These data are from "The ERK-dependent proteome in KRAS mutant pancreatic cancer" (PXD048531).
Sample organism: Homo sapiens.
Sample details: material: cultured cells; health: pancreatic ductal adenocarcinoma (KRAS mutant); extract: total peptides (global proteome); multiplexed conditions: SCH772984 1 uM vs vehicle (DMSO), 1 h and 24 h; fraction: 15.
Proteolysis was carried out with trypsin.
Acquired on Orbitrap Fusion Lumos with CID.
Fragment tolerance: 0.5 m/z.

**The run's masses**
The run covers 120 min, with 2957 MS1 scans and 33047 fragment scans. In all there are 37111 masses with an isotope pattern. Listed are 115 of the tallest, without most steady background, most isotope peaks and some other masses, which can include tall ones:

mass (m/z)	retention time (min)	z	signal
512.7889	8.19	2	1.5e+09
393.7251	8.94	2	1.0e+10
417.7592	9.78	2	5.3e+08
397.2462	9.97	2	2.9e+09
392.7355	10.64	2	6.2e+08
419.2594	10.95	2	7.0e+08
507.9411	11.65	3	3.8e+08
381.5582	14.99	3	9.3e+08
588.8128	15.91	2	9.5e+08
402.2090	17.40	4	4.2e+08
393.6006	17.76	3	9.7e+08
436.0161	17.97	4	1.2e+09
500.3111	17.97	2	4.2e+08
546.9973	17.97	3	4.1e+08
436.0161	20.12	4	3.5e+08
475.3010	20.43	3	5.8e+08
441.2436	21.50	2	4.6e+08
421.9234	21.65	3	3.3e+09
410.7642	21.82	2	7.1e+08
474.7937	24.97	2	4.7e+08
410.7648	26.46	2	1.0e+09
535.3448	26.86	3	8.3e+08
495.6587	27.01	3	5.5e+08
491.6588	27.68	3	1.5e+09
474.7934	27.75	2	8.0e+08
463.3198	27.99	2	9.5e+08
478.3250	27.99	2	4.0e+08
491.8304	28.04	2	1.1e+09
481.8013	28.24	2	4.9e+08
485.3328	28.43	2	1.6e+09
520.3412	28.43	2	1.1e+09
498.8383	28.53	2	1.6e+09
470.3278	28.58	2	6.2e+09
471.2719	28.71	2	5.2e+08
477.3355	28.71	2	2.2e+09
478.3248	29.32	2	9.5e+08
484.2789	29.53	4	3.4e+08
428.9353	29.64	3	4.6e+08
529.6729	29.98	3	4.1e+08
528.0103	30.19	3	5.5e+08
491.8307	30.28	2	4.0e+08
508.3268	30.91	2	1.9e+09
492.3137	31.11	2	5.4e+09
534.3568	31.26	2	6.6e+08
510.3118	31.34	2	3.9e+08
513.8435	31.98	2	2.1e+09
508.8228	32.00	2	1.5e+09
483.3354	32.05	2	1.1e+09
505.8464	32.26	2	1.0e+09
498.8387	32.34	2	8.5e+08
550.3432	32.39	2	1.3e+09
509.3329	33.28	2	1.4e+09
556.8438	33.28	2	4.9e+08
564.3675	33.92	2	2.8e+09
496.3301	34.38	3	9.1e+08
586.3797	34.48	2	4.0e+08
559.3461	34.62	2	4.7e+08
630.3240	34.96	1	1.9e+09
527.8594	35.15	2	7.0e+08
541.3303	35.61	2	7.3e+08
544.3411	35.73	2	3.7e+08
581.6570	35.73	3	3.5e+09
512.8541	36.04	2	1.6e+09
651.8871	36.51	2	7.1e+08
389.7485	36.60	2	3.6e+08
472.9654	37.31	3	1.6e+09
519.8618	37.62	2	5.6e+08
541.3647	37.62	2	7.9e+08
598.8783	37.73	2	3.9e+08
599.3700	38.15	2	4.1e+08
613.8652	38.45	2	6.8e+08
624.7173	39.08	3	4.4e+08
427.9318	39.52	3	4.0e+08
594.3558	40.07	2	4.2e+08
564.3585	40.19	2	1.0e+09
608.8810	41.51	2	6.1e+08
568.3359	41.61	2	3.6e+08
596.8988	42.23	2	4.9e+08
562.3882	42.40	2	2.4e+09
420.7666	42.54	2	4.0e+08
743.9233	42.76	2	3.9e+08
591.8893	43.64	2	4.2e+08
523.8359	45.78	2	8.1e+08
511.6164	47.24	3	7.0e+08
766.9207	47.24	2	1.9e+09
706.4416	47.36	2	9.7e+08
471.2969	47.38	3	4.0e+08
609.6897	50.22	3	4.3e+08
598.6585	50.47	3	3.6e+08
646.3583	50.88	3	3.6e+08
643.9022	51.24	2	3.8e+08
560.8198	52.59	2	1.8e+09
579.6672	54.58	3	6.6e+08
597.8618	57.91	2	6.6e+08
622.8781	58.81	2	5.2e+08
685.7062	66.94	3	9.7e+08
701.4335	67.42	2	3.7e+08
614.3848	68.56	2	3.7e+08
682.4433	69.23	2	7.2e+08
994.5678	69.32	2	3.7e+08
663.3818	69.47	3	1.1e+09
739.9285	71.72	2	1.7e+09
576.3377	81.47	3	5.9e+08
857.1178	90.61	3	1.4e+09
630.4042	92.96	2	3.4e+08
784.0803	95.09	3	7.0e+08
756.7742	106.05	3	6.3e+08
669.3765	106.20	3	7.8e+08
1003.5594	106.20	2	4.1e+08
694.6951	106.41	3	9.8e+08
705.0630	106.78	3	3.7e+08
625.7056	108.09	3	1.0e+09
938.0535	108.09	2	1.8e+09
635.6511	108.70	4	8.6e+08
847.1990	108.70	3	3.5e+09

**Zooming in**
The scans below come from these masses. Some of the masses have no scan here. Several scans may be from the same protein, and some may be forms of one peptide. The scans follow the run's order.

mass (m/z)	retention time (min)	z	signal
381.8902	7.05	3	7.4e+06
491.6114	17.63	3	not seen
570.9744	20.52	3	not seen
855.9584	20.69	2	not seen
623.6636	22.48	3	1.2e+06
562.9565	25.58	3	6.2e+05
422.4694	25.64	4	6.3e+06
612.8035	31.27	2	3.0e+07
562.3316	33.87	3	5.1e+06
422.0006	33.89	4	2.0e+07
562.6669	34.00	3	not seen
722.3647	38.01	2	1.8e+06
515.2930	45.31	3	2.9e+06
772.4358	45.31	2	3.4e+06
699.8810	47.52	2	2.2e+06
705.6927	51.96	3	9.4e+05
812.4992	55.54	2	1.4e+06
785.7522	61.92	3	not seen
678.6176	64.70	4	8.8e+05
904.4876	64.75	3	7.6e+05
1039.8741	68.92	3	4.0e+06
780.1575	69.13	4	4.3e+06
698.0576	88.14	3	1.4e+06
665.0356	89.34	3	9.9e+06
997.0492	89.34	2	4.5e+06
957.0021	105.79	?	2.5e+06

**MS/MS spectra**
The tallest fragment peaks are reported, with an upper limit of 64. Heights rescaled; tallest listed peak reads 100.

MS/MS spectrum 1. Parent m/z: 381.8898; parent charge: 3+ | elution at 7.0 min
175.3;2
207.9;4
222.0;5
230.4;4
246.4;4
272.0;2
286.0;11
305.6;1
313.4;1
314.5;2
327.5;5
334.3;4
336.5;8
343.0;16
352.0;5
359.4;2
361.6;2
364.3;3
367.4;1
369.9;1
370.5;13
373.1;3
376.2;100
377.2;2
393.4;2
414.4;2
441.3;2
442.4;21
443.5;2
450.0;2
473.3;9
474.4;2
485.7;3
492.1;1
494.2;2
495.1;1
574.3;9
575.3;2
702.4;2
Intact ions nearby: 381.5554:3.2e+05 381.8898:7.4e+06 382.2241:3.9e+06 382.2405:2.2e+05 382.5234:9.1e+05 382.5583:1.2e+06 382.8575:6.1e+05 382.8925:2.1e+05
Candidate sequences:
1. [TMTpro]-HQTNLAR [95%]
From: Splicing factor 3A subunit 2 (SF3A2, Q15428)
Interpreted peaks: 376.2 is p-H2O 3+; 442.4 is b1; 343.0 is y6-H2O 2+; 286.0 is b2 2+; 574.3 is y5; 473.3 is y4; 336.5 is b3 2+; 352.0 is y6 2+; 222.0 is b1 2+; 246.4 is y2; 485.7 is b6 2+; 359.4 is y3; 450.0 is b5 2+; 702.4 is y6; 575.3 is y5 isotope; 443.5 is b1 isotope; 474.4 is y4 isotope

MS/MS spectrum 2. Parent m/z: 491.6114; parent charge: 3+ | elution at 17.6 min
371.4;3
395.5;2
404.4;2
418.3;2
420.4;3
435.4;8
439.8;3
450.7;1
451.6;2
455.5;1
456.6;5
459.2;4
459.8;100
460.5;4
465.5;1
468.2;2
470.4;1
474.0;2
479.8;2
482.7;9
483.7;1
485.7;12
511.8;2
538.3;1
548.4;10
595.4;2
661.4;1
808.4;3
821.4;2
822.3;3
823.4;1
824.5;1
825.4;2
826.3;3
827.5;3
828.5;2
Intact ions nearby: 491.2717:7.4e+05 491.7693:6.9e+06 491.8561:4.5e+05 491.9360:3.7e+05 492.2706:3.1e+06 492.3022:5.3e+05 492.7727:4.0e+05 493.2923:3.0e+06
Candidate sequences:
1. [TMTpro]-SQESAAGSK[TMTpro] [90%]
From: Pro-neuregulin-1, membrane-bound isoform (NRG1, Q02297)
Interpreted peaks: 485.7 is p-H2O 3+; 439.8 is b6 2+

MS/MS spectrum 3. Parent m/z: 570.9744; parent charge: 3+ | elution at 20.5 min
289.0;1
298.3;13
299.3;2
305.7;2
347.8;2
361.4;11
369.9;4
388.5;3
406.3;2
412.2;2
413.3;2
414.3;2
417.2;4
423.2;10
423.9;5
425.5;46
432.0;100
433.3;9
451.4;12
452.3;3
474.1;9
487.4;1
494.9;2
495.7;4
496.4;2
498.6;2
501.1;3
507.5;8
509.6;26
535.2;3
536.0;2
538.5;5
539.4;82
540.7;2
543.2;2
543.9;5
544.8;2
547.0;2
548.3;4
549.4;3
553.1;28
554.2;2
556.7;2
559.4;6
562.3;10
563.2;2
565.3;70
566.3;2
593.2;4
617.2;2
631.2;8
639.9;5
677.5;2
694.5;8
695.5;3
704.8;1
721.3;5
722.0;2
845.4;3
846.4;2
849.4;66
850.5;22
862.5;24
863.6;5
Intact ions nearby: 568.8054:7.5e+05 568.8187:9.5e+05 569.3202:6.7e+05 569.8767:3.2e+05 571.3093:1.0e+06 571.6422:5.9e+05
Candidate sequences:
1. [TMTpro]-QC[Carbamidomethyl]QQPAENK[TMTpro] [99%]
From: Adenylyl cyclase-associated protein 1 (CAP1, Q01518)
Interpreted peaks: 432.0 is y5 2+; 849.4 is b4; 425.5 is b4 2+; 509.6 is b6 2+; 862.5 is y5; 850.5 is b4 isotope; 451.4 is y1; 361.4 is b3 2+; 474.1 is b5 2+; 433.3 is b1; 694.5 is y3; 863.6 is y5 isotope; 721.3 is b3; 639.9 is y8 2+; 593.2 is b2; 695.5 is y3 isotope; 452.3 is y1 isotope

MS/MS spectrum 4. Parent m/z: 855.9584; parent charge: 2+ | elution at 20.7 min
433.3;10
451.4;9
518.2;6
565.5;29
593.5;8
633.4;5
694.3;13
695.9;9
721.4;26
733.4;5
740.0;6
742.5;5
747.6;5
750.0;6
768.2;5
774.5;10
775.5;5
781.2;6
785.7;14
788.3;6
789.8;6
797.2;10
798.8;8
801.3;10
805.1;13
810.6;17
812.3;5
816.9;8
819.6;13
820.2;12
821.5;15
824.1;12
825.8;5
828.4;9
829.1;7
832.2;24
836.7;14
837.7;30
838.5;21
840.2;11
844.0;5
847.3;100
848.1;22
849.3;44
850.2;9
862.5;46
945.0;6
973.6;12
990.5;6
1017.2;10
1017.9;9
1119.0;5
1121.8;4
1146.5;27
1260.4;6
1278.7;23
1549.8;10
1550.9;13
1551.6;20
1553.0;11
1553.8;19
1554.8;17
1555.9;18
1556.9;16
The same neutral mass as scan 3, at another charge and at about the same time. Recurring here: that scan's b2, b3, b4, y1, y3 and y5.
Candidate sequences:
1. [TMTpro]-QC[Carbamidomethyl]QQPAENK[TMTpro] [99%]
From: Adenylyl cyclase-associated protein 1 (CAP1, Q01518)
Interpreted peaks: 847.3 is p-H2O 2+; 862.5 is y5; 849.3 is b4; 565.5 is y2; 1146.5 is b7; 721.4 is b3; 1278.7 is y8; 694.3 is y3; 973.6 is y6-NH3; 433.3 is b1 or y1-H2O; 850.2 is b4 isotope; 451.4 is y1; 593.5 is b2; 990.5 is y6; 747.6 is y4-H2O

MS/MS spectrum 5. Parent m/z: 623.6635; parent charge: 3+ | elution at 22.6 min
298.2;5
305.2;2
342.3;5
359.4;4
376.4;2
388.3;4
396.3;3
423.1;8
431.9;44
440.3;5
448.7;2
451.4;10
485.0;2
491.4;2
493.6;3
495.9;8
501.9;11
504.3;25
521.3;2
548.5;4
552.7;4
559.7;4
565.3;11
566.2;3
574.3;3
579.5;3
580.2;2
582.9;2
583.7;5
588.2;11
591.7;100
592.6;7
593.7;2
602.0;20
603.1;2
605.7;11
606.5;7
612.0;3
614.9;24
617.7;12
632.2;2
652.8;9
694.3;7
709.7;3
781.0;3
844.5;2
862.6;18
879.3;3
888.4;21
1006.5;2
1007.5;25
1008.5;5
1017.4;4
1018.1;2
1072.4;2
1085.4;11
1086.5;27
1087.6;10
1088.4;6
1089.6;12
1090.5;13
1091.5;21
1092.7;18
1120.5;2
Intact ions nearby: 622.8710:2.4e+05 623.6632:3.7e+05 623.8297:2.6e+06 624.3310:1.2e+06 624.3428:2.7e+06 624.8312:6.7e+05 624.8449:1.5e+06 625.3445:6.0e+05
Relative to scan 4, this peptide measures about 158.07 Da heavier. Recurring here: scan 4's y1, y2 and y5. Moved by the same mass: scan 4's b4 to 1007.5 (b6 here).
Candidate sequences:
1. [TMTpro]-ASQC[Carbamidomethyl]QQPAENK[TMTpro] [99%]
From: Adenylyl cyclase-associated protein 1 (CAP1, Q01518)
Interpreted peaks: 591.7 is b3; 431.9 is y5 2+; 1086.5 is b7-H2O; 504.3 is b6 2+; 1007.5 is b6; 862.6 is y5; 617.7 is p-H2O 3+; 588.2 is b8 2+; 565.3 is y2; 1087.6 is b7-H2O isotope; 451.4 is y1; 652.8 is b9 2+; 592.6 is b3 isotope; 440.3 is b5 2+; 1008.5 is b6 isotope; 548.5 is y2-NH3; 566.2 is y2 isotope; 574.3 is b3-NH3; 376.4 is b1

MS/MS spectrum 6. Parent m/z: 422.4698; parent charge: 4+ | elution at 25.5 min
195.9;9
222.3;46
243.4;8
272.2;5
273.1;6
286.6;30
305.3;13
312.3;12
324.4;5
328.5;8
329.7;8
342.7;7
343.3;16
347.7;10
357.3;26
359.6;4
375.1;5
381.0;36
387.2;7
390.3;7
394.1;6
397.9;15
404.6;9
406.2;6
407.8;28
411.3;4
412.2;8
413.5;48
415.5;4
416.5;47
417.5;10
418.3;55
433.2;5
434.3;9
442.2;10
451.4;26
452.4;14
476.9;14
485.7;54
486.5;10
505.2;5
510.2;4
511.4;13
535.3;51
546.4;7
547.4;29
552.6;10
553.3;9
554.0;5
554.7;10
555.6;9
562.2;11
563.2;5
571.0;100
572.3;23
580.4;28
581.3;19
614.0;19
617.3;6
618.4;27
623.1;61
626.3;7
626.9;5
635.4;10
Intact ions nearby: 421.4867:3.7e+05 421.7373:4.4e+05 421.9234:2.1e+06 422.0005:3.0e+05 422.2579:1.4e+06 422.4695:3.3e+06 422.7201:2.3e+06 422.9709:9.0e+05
Candidate sequences:
1. [TMTpro]-LEAVSHTSDMHR [80%]
From: Adenylyl cyclase-associated protein 1 (CAP1, Q01518), if the peptide is right
Interpreted peaks: 571.0 is y10 2+; 623.1 is b9 2+; 485.7 is y8 2+; 535.3 is y9 2+; 222.3 is y3 2+; 381.0 is y10 3+; 547.4 is b2; 618.4 is b3; 312.3 is y2; 635.4 is y11 2+; 442.2 is y7 2+; 390.3 is a1

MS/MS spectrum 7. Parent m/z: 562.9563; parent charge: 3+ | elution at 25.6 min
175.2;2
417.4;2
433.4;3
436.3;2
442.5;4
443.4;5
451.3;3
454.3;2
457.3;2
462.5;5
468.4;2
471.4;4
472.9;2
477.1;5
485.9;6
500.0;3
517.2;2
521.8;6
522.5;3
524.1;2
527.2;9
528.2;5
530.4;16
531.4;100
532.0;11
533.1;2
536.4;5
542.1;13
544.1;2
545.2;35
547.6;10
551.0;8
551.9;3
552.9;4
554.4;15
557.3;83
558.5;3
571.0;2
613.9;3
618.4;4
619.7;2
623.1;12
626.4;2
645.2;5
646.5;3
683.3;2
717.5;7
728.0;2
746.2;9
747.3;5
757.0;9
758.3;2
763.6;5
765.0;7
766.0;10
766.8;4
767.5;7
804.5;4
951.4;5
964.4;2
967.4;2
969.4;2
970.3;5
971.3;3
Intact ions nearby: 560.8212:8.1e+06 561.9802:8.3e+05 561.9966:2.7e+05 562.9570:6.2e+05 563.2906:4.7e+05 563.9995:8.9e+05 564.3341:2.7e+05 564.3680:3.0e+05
Candidate sequences:
1. [TMTpro]-LEAVSHTSDMHR [99%]
From: Adenylyl cyclase-associated protein 1 (CAP1, Q01518)
Interpreted peaks: 557.3 is p-H2O 3+; 623.1 is b9 2+; 547.6 is b2; 757.0 is b11 2+; 746.2 is y6; 717.5 is b4; 521.8 is b7 2+; 485.9 is y8 2+; 747.3 is y6 isotope; 970.3 is y8; 645.2 is y5; 471.4 is b6 2+; 618.4 is b3; 804.5 is b5; 971.3 is y8 isotope; 175.2 is y1

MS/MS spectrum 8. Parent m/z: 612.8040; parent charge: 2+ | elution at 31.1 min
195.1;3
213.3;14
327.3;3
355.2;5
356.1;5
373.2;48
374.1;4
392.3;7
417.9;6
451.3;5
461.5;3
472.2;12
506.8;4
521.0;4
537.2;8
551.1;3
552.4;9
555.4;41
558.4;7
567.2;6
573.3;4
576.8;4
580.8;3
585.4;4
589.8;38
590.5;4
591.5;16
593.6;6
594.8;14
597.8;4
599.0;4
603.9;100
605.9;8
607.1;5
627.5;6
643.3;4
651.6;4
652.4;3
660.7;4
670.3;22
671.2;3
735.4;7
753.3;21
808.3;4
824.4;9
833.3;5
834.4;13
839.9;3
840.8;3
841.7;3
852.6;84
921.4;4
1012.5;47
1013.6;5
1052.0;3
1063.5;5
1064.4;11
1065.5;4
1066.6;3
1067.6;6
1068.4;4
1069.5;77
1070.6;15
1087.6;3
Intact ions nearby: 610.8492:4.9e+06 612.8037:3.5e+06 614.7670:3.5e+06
Candidate sequences: no reliable match

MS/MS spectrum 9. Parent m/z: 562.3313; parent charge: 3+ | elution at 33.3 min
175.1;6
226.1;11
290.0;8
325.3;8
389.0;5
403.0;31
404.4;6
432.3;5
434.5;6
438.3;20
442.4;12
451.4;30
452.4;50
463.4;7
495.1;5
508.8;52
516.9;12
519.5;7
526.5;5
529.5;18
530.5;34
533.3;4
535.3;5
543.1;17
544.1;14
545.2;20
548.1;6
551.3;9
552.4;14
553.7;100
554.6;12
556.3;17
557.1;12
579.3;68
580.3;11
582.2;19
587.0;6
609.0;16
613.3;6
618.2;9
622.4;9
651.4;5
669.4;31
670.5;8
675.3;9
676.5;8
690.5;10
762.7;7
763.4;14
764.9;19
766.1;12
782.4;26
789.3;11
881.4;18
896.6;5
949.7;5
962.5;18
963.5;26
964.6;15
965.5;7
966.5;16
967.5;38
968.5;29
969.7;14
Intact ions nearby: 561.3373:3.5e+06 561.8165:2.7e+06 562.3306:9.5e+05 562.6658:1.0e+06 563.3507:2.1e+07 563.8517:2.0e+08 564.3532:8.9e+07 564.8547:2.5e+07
Candidate sequences:
1. [TMTpro]-HHPQVLSMK[TMTpro] [99%]
From: Bifunctional purine biosynthesis protein ATIC (ATIC, P31939)
Interpreted peaks: 553.7 is y7 2+; 579.3 is b2; 508.8 is b6 2+; 452.4 is b5 2+; 669.4 is y3; 403.0 is b4 2+; 451.4 is y1; 782.4 is y4; 582.2 is y2; 881.4 is y5; 609.0 is b8-H2O 2+; 552.4 is b7 2+; 442.4 is b1; 226.1 is y1 2+; 580.3 is b2 isotope; 618.2 is b8 2+; 551.3 is a2; 622.4 is y8 2+; 290.0 is b2 2+; 670.5 is y3 isotope; 613.3 is y8-H2O 2+; 432.3 is y5-H2O 2+; 651.4 is y3-H2O

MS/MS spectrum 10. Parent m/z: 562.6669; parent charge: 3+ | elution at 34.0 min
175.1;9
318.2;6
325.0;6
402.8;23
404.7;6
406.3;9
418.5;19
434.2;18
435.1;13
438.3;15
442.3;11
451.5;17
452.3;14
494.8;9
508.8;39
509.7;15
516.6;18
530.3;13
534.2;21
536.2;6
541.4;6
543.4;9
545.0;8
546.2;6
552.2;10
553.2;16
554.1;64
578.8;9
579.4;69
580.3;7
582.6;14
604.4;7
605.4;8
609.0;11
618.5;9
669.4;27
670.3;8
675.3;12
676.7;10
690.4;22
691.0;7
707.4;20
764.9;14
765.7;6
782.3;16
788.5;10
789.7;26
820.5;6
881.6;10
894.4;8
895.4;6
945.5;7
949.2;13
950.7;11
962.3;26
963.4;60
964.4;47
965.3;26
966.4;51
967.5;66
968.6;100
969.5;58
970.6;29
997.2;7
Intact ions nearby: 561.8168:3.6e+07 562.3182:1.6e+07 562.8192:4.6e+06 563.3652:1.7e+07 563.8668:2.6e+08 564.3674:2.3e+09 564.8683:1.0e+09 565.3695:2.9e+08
Candidate sequences:
1. [TMTpro]-HHPQVLSMK[TMTpro] picked at isotope +1 [99%]
From: Bifunctional purine biosynthesis protein ATIC (ATIC, P31939)
Interpreted peaks: 579.4 is b2; 554.1 is y7 2+; 508.8 is b6 2+; 669.4 is y3; 402.8 is b4 2+; 451.5 is y1; 582.6 is y2; 609.0 is b8-H2O 2+; 442.3 is b1; 881.6 is y5; 543.4 is b7-H2O 2+; 670.3 is y3 isotope; 545.0 is y7-H2O 2+; 580.3 is b2 isotope

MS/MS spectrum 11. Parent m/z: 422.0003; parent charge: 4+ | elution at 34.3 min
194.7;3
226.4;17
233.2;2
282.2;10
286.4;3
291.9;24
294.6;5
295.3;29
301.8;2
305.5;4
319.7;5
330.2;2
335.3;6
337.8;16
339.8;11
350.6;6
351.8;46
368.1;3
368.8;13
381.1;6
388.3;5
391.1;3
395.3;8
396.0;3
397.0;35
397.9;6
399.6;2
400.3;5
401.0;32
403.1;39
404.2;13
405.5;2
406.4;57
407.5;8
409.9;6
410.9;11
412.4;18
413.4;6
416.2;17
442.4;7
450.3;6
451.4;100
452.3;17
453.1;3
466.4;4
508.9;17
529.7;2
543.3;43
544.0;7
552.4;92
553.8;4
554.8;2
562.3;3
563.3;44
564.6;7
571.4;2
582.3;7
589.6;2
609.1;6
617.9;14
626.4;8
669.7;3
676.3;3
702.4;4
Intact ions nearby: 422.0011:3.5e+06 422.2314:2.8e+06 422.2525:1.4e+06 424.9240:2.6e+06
The same neutral mass as scan 9, in a different charge state. Shared peaks include scan 9's b1, b4 2+, b6 2+, b7 2+, b8 2+, y1, y1 2+ and y2.
Candidate sequences:
1. [TMTpro]-HHPQVLSMK[TMTpro] [98%]
From: Bifunctional purine biosynthesis protein ATIC (ATIC, P31939)
Interpreted peaks: 451.4 is y1; 552.4 is b7 2+; 543.3 is b7-H2O 2+; 403.1 is b4 2+; 291.9 is y2 2+; 412.4 is b8 3+; 226.4 is y1 2+; 508.9 is b6 2+; 617.9 is b8 2+; 368.8 is b7 3+; 339.8 is b6 3+; 582.3 is y2; 442.4 is b1; 676.3 is b3

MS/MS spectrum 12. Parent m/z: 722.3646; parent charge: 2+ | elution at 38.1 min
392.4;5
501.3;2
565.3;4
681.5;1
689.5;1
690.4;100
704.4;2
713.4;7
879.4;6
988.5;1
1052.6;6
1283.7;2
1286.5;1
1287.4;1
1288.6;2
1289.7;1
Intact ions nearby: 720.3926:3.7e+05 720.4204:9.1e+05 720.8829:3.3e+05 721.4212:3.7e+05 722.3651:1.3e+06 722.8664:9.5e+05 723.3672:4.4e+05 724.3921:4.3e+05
Candidate sequences:
1. [TMTpro]-SPGAFDM[Oxidation]SGVR [60%]
From: Epsin-1 (EPN1, Q9Y6I3), if the peptide is right
Interpreted peaks: 713.4 is p-H2O 2+; 879.4 is b6; 1052.6 is y10; 392.4 is b1; 565.3 is y5

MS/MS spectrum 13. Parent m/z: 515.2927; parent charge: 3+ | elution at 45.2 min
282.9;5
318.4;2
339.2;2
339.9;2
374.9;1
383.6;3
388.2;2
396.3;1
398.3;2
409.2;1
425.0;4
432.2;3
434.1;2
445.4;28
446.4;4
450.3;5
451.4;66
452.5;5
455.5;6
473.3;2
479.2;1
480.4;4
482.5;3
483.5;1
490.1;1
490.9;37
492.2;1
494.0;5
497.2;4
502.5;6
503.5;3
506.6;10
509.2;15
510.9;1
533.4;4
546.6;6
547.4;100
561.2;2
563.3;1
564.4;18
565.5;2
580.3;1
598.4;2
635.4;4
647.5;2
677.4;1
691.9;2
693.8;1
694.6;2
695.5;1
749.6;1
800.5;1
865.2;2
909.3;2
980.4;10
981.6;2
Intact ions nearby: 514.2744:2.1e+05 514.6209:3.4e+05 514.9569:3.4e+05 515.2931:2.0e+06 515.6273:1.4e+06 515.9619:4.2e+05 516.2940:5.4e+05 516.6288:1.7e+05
Candidate sequences:
1. [TMTpro]-VEESC[Carbamidomethyl]AIK[TMTpro] [95%]
From: Zinc finger CCHC domain-containing protein 8 (ZCCHC8, Q6NZY4)
Interpreted peaks: 547.4 is b7 2+; 451.4 is y1; 490.9 is b6 2+; 564.4 is y2; 509.2 is p-H2O 3+; 980.4 is b6; 506.6 is y6 2+; 452.5 is y1 isotope; 282.9 is y2 2+; 635.4 is y3; 533.4 is b2; 318.4 is y3 2+; 398.3 is y4 2+; 565.5 is y2 isotope

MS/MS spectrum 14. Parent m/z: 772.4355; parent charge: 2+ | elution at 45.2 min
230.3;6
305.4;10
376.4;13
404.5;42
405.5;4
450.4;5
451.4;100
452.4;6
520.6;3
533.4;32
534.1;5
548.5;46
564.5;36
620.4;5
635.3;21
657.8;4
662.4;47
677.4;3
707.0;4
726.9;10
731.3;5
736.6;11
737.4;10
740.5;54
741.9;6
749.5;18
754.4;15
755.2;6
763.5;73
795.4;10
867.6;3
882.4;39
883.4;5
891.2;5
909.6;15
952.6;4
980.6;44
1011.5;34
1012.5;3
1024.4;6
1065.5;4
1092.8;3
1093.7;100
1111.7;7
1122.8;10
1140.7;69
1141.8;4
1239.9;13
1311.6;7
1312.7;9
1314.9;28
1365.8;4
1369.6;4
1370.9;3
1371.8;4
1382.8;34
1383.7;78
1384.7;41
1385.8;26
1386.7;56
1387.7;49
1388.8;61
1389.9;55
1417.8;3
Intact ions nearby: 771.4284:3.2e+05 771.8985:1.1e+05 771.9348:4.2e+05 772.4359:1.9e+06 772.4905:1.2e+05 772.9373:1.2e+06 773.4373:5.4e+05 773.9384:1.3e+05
The same neutral mass as scan 13, at another charge and at about the same time. The peaks in common include scan 13's b2, b6, y1, y2 and y3.
Candidate sequences:
1. [TMTpro]-VEESC[Carbamidomethyl]AIK[TMTpro] [99%]
From: Zinc finger CCHC domain-containing protein 8 (ZCCHC8, Q6NZY4)
Interpreted peaks: 451.4 is y1; 1093.7 is b7; 763.5 is p-H2O 2+; 1140.7 is y7; 662.4 is b3; 980.6 is b6; 404.5 is b1; 882.4 is y5; 564.5 is y2; 1011.5 is y6; 533.4 is b2; 635.3 is y3; 749.5 is b4; 909.6 is b5; 376.4 is a1; 795.4 is y4; 452.4 is y1 isotope; 883.4 is y5 isotope; 1141.8 is y7 isotope; 405.5 is b1 isotope; 1065.5 is a7; 952.6 is a6; 1012.5 is y6 isotope

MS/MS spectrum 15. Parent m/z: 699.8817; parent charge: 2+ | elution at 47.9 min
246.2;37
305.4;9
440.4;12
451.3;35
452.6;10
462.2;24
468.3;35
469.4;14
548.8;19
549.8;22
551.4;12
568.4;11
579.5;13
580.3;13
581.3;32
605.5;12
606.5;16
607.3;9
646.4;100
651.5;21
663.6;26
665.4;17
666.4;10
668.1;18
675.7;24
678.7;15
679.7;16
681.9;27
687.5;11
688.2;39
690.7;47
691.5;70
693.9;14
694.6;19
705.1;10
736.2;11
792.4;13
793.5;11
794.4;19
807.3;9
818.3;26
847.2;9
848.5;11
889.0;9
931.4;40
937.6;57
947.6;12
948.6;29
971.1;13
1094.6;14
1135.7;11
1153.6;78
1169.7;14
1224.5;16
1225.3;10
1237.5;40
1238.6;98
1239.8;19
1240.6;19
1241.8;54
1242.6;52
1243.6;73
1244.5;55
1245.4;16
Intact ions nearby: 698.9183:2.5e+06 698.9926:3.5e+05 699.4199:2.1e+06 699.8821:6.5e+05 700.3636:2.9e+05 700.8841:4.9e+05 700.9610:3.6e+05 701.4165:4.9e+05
Candidate sequences:
1. [TMTpro]-YILNESEAR [99%]
From: Transcription factor IIIB 90 kDa subunit (BRF1, Q92994)
Interpreted peaks: 1153.6 is b7; 937.6 is b5; 690.7 is p-H2O 2+; 931.4 is y8; 246.2 is y2; 468.3 is b1; 581.3 is b2; 818.3 is y7; 462.2 is y4; 694.6 is b3; 1224.5 is b8; 469.4 is b1 isotope; 440.4 is a1; 1135.7 is b7-H2O

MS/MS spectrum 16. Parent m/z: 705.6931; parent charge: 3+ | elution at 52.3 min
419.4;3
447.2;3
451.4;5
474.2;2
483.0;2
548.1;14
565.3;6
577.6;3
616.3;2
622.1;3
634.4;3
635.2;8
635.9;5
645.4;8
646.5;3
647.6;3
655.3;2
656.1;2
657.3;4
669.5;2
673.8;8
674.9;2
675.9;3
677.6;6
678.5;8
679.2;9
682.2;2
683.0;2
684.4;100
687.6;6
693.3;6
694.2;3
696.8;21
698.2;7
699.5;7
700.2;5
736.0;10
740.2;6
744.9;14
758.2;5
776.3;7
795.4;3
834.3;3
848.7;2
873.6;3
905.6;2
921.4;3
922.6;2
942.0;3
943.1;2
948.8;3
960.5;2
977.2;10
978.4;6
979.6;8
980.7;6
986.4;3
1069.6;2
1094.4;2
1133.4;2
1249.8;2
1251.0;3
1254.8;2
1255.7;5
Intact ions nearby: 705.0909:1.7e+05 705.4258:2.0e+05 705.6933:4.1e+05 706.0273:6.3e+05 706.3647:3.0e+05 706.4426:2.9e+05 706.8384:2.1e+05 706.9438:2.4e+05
Candidate sequences:
1. [TMTpro]-NPEISHM[Oxidation]LNNPELMR [99%]
From: Ubiquilin-4 (UBQLN4, Q9NRR5)
Interpreted peaks: 548.1 is y4; 736.0 is y12 2+ or b10 2+; 679.2 is b9 2+ or y11 2+; 645.4 is y5 or b3; 635.9 is y10 2+; 873.6 is y7; 622.1 is b8 2+; 905.6 is b13 2+

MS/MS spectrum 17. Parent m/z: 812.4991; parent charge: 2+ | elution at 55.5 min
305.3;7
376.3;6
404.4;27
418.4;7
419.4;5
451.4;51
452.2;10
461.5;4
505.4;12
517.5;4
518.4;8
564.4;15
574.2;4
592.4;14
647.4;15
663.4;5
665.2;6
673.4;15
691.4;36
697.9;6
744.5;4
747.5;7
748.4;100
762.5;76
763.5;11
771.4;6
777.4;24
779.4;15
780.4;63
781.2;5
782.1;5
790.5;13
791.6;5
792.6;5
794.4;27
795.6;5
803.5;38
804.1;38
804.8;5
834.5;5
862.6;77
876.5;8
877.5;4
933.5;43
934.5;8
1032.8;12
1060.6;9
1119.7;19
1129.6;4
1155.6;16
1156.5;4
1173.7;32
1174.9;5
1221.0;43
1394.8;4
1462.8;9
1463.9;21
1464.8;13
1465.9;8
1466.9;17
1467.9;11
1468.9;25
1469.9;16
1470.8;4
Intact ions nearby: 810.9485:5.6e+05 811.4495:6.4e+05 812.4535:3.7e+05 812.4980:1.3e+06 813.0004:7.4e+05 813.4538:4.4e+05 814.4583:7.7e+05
Candidate sequences:
1. [TMTpro]-VTSVGNPTIK[TMTpro] [99%]
From: Isoform 1 of Rho guanine nucleotide exchange factor 7 (ARHGEF7, Q14155-1) (or a close relative)
Interpreted peaks: 748.4 is b5; 862.6 is b6; 762.5 is y4; 451.4 is y1; 933.5 is y6; 803.5 is p-H2O 2+; 691.4 is b4; 1173.7 is b9; 404.4 is b1; 1119.7 is y8; 1155.6 is b9-H2O; 647.4 is y3-H2O; 673.4 is b4-H2O; 564.4 is y2 or a3; 592.4 is b3; 1032.8 is y7; 505.4 is b2; 763.5 is y4 isotope; 452.2 is y1 isotope; 1060.6 is b8; 934.5 is y6 isotope; 876.5 is y5; 376.3 is a1; 663.4 is a4; 1174.9 is b9 isotope; 834.5 is a6; 1156.5 is b9-H2O isotope; 877.5 is y5 isotope; 574.2 is b3-H2O; 744.5 is y4-H2O

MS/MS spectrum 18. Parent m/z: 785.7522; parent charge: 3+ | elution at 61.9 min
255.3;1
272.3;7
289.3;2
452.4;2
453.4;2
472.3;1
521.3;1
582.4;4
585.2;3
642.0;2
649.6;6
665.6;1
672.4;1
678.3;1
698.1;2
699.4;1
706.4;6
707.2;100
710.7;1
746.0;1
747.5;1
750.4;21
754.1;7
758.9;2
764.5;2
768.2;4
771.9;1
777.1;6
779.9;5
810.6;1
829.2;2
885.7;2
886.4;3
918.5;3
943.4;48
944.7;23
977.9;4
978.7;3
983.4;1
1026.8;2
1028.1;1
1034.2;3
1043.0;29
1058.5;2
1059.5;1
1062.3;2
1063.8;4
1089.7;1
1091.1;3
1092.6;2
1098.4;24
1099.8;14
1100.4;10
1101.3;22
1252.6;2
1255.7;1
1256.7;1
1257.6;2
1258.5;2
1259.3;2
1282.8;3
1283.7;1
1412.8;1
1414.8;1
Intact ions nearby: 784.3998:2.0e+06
Candidate sequences:
1. [TMTpro]-SESQK[TMTpro]EDPFNIAEPR [99%]
From: Zinc finger protein 281 (ZNF281, Q9Y2X9)
Interpreted peaks: 707.2 is b7 2+; 943.4 is y8; 1043.0 is b13 2+; 272.3 is y2; 779.9 is p-H2O 3+; 977.9 is b12 2+; 1091.1 is b14 2+; 885.7 is b10 2+; 1058.5 is y9; 1059.5 is y9 isotope

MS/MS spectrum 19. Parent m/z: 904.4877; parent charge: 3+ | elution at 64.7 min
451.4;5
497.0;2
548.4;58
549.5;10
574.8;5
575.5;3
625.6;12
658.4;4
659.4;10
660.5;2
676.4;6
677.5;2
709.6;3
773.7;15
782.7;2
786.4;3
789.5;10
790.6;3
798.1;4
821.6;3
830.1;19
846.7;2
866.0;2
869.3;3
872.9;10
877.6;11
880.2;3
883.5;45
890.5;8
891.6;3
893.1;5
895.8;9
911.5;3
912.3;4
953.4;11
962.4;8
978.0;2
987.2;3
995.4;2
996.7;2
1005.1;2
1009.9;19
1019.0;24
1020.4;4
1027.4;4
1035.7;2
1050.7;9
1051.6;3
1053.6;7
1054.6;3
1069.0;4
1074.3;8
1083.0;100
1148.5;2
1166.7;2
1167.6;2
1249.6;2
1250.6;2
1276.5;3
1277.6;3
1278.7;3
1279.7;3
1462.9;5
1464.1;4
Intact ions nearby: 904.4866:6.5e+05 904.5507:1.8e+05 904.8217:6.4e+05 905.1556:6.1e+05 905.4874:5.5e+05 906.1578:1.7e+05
Candidate sequences:
1. [TMTpro]-YGM[Oxidation]NPHQTPAQLYTLQPK[TMTpro] [99%]
From: Bifunctional purine biosynthesis protein ATIC (ATIC, P31939)
Interpreted peaks: 1083.0 is b16 2+; 548.4 is y2; 883.5 is b5; 1019.0 is b15 2+; 1009.9 is b15-H2O 2+ or b15-NH3 2+; 830.1 is b12 2+; 773.7 is b11 2+ or y11-H2O 2+; 625.6 is b8 2+; 953.4 is b14-H2O 2+ or b14-NH3 2+; 659.4 is y3-NH3; 549.5 is y2 isotope; 789.5 is y4; 962.4 is b14 2+; 890.5 is y5; 1053.6 is y6; 676.4 is y3; 451.4 is y1; 1462.9 is y10; 1464.1 is y10 isotope; 1020.4 is b6; 790.6 is y4 isotope; 786.4 is b4; 1054.6 is y6 isotope; 911.5 is b13 2+; 891.6 is y5 isotope; 1249.6 is b8; 1250.6 is b8 isotope; 660.5 is y3-NH3 isotope; 846.7 is y12 2+; 677.5 is y3 isotope; 1148.5 is b7; 1035.7 is y6-H2O; 1166.7 is y7; 782.7 is y11 2+

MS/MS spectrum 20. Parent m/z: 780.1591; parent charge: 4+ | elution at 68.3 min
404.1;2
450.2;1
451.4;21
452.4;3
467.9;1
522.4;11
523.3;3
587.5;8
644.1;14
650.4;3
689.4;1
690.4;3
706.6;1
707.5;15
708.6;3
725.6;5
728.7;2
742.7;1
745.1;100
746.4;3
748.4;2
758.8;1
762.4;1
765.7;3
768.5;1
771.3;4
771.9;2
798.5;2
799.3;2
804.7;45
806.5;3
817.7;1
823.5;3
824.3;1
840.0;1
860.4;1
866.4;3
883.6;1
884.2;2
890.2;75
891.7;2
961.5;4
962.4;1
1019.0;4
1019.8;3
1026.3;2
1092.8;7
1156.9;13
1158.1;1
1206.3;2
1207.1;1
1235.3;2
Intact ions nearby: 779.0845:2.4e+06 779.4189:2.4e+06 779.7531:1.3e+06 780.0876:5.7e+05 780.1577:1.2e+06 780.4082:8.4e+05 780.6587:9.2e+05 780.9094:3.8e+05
Candidate sequences:
1. [TMTpro]-TSRPENAIIYNN[Deamidated]NEDFQVGQAK[TMTpro] [40%]
2. [TMTpro]-TSRPENAIIYN[Deamidated]NNEDFQVGQAK[TMTpro] [30%]
3. [TMTpro]-TSRPEN[Deamidated]AIIYNNNEDFQVGQAK[TMTpro] [20%]
4. [TMTpro]-TSRPENAIIYNNN[Deamidated]EDFQVGQAK[TMTpro] [5%]
Localization is not certain.
From: Transketolase (TKT, P29401)
Interpreted peaks, taking the likeliest candidate: 451.4 is y1; 707.5 is y4; 644.1 is b9 2+; 1156.9 is b17 2+; 522.4 is y2; 587.5 is b8 2+; 1092.8 is b16 2+; 725.6 is b10 2+; 1019.0 is b15 2+; 650.4 is y3; 746.4 is b4; 708.6 is y4 isotope; 806.5 is y5; 452.4 is y1 isotope; 690.4 is y4-NH3; 523.3 is y2 isotope; 1206.3 is b18 2+; 1235.3 is y19 2+

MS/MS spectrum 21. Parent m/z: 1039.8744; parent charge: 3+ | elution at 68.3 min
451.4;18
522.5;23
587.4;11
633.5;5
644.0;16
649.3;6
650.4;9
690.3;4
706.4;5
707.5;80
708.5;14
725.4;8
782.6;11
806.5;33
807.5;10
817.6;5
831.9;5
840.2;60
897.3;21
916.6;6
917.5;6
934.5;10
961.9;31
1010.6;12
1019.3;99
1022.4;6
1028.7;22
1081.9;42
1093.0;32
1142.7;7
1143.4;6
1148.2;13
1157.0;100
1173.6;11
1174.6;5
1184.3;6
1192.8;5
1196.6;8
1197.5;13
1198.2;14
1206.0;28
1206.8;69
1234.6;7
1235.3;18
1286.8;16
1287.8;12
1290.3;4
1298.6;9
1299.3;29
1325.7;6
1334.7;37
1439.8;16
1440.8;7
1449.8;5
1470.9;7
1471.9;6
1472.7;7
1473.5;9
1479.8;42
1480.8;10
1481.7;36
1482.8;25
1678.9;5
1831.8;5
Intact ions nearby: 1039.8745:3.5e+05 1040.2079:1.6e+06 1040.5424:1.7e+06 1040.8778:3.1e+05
Candidate sequences:
1. [TMTpro]-TSRPENAIIYNN[Deamidated]NEDFQVGQAK[TMTpro] [75%]
2. [TMTpro]-TSRPENAIIYN[Deamidated]NNEDFQVGQAK[TMTpro] [15%]
Localization is not certain.
From: Transketolase (TKT, P29401)
Interpreted peaks, taking the likeliest candidate: 1157.0 is b17 2+; 1019.3 is b15 2+; 707.5 is y4; 840.2 is b12 2+; 1081.9 is y7; 806.5 is y5; 1093.0 is b16 2+; 961.9 is b14 2+; 1206.0 is b18 2+; 522.5 is y2; 897.3 is b13 2+; 451.4 is y1; 1235.3 is y19 2+; 644.0 is b9 2+; 1439.8 is y10; 1286.8 is b9; 708.5 is y4 isotope; 1287.8 is b9 isotope; 782.6 is b11 2+; 587.4 is b8 2+; 1173.6 is b8; 934.5 is y6; 807.5 is y5 isotope; 1298.6 is b20 2+; 650.4 is y3; 725.4 is b10 2+; 1196.6 is y8; 1234.6 is b19 2+; 1440.8 is y10 isotope; 917.5 is y6-NH3; 649.3 is b3; 1325.7 is y9; 633.5 is y3-NH3; 1174.6 is b8 isotope; 1449.8 is b10; 1678.9 is b12; 1831.8 is y13; 690.3 is y4-NH3

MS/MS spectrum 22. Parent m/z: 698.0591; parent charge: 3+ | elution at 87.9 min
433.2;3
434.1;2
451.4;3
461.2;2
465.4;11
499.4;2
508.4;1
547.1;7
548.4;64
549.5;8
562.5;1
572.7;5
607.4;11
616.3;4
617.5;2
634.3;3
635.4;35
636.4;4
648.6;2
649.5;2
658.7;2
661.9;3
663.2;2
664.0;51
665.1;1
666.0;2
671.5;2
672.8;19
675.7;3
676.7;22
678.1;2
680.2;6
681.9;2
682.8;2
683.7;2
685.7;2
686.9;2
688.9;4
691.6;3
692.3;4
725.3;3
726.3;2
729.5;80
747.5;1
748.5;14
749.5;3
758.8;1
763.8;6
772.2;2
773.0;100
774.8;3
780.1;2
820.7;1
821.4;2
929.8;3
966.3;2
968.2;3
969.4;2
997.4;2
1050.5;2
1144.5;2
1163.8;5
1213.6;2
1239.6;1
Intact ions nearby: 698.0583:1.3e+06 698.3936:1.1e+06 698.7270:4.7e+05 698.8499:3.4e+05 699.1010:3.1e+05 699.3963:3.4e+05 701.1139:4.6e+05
Candidate sequences:
1. [TMTpro]-ESGQQYFSIISPK[TMTpro] [99%]
From: Uncharacterized protein C1orf50 (C1orf50, Q9BV19)
Interpreted peaks: 773.0 is b11 2+; 729.5 is b10 2+; 548.4 is y2; 664.0 is b9-H2O 2+; 635.4 is y3; 672.8 is b9 2+; 748.5 is y4; 607.4 is b8-H2O 2+; 549.5 is y2 isotope; 616.3 is b8 2+; 636.4 is y3 isotope; 451.4 is y1; 749.5 is y4 isotope; 1144.5 is b7; 997.4 is b6

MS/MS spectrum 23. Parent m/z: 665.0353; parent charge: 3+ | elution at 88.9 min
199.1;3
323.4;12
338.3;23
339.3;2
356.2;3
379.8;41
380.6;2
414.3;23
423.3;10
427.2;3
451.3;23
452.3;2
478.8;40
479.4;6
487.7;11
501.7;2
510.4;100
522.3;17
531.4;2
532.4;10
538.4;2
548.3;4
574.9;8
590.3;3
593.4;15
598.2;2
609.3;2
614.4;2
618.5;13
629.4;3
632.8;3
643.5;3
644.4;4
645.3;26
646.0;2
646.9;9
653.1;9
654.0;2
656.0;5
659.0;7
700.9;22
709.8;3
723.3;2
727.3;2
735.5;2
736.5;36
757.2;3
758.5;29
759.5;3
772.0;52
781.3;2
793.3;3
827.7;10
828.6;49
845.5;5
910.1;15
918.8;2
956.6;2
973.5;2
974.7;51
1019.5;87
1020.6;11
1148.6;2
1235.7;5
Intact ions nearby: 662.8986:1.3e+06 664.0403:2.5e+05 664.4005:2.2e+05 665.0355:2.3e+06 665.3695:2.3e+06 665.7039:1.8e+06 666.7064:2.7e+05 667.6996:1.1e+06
Candidate sequences:
1. [TMTpro]-QVLLSEPEEAAALYR [99%]
From: Acylamino-acid-releasing enzyme (APEH, P13798)
Interpreted peaks: 510.4 is y9 2+; 1019.5 is y9; 772.0 is b12 2+; 974.7 is b6; 828.6 is b13 2+; 379.8 is b4 2+; 736.5 is b11 2+; 758.5 is b4; 645.3 is b3; 338.3 is y2; 451.3 is y3; 700.9 is b10 2+; 522.3 is y4; 593.4 is y5; 910.1 is b14 2+; 618.5 is y11 2+; 323.4 is b3 2+; 1020.6 is y9 isotope; 487.7 is b6 2+; 423.3 is b5 2+; 532.4 is b2; 574.9 is y10 2+; 845.5 is b5; 1235.7 is y11; 793.3 is y7; 759.5 is b4 isotope; 452.3 is y3 isotope; 1148.6 is y10; 956.6 is b6-H2O; 609.3 is y11-H2O 2+

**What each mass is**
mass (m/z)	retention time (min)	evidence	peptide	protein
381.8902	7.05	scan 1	[TMTpro]-HQTNLAR	SF3A2
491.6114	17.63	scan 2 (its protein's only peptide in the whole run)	[TMTpro]-SQESAAGSK[TMTpro]	NRG1 (rests on one peptide)
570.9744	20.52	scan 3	[TMTpro]-QC[Carbamidomethyl]QQPAENK[TMTpro]	CAP1
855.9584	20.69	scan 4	[TMTpro]-QC[Carbamidomethyl]QQPAENK[TMTpro]	CAP1
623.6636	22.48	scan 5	[TMTpro]-ASQC[Carbamidomethyl]QQPAENK[TMTpro]	CAP1
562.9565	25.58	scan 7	[TMTpro]-LEAVSHTSDMHR	CAP1
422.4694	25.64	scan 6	[TMTpro]-LEAVSHTSDMHR (uncertain)	CAP1, if the peptide is right
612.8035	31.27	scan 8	no label	-
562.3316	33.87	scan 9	[TMTpro]-HHPQVLSMK[TMTpro]	ATIC
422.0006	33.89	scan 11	[TMTpro]-HHPQVLSMK[TMTpro]	ATIC
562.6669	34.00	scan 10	[TMTpro]-HHPQVLSMK[TMTpro] picked at isotope +1	ATIC
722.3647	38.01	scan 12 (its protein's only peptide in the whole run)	[TMTpro]-SPGAFDM[Oxidation]SGVR (uncertain)	EPN1, if the peptide is right (rests on one peptide)
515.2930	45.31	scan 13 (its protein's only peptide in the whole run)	[TMTpro]-VEESC[Carbamidomethyl]AIK[TMTpro]	ZCCHC8 (rests on one peptide)
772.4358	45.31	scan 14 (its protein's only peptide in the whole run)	[TMTpro]-VEESC[Carbamidomethyl]AIK[TMTpro]	ZCCHC8 (rests on one peptide)
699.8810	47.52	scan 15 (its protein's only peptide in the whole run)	[TMTpro]-YILNESEAR	BRF1 (rests on one peptide)
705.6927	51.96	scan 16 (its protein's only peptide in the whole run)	[TMTpro]-NPEISHM[Oxidation]LNNPELMR	UBQLN4 (rests on one peptide)
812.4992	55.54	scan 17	[TMTpro]-VTSVGNPTIK[TMTpro]	ARHGEF7 (or a close relative)
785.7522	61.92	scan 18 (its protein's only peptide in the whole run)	[TMTpro]-SESQK[TMTpro]EDPFNIAEPR	ZNF281 (rests on one peptide)
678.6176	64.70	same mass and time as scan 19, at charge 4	[TMTpro]-YGM[Oxidation]NPHQTPAQLYTLQPK[TMTpro]	ATIC
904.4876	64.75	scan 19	[TMTpro]-YGM[Oxidation]NPHQTPAQLYTLQPK[TMTpro]	ATIC
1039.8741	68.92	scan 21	[TMTpro]-TSRPENAIIYNN[Deamidated]NEDFQVGQAK[TMTpro] (site uncertain)	TKT
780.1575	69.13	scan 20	[TMTpro]-TSRPENAIIYNN[Deamidated]NEDFQVGQAK[TMTpro] (site uncertain)	TKT
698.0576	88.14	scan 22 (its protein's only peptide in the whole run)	[TMTpro]-ESGQQYFSIISPK[TMTpro]	C1orf50 (rests on one peptide)
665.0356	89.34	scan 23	[TMTpro]-QVLLSEPEEAAALYR	APEH
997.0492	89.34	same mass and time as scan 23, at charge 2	[TMTpro]-QVLLSEPEEAAALYR	APEH
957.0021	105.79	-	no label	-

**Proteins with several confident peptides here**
- Scans 3, 4, 5 and 7: 3 peptides of Adenylyl cyclase-associated protein 1 (CAP1, Q01518). These scans cover residues 18-29 and 90-100 of its 475 residues. Scan 6 may belong here too.
- Scans 9, 10, 11 and 19: 2 peptides of Bifunctional purine biosynthesis protein ATIC (ATIC, P31939). These scans cover residues 208-225 and 469-477 of its 592 residues.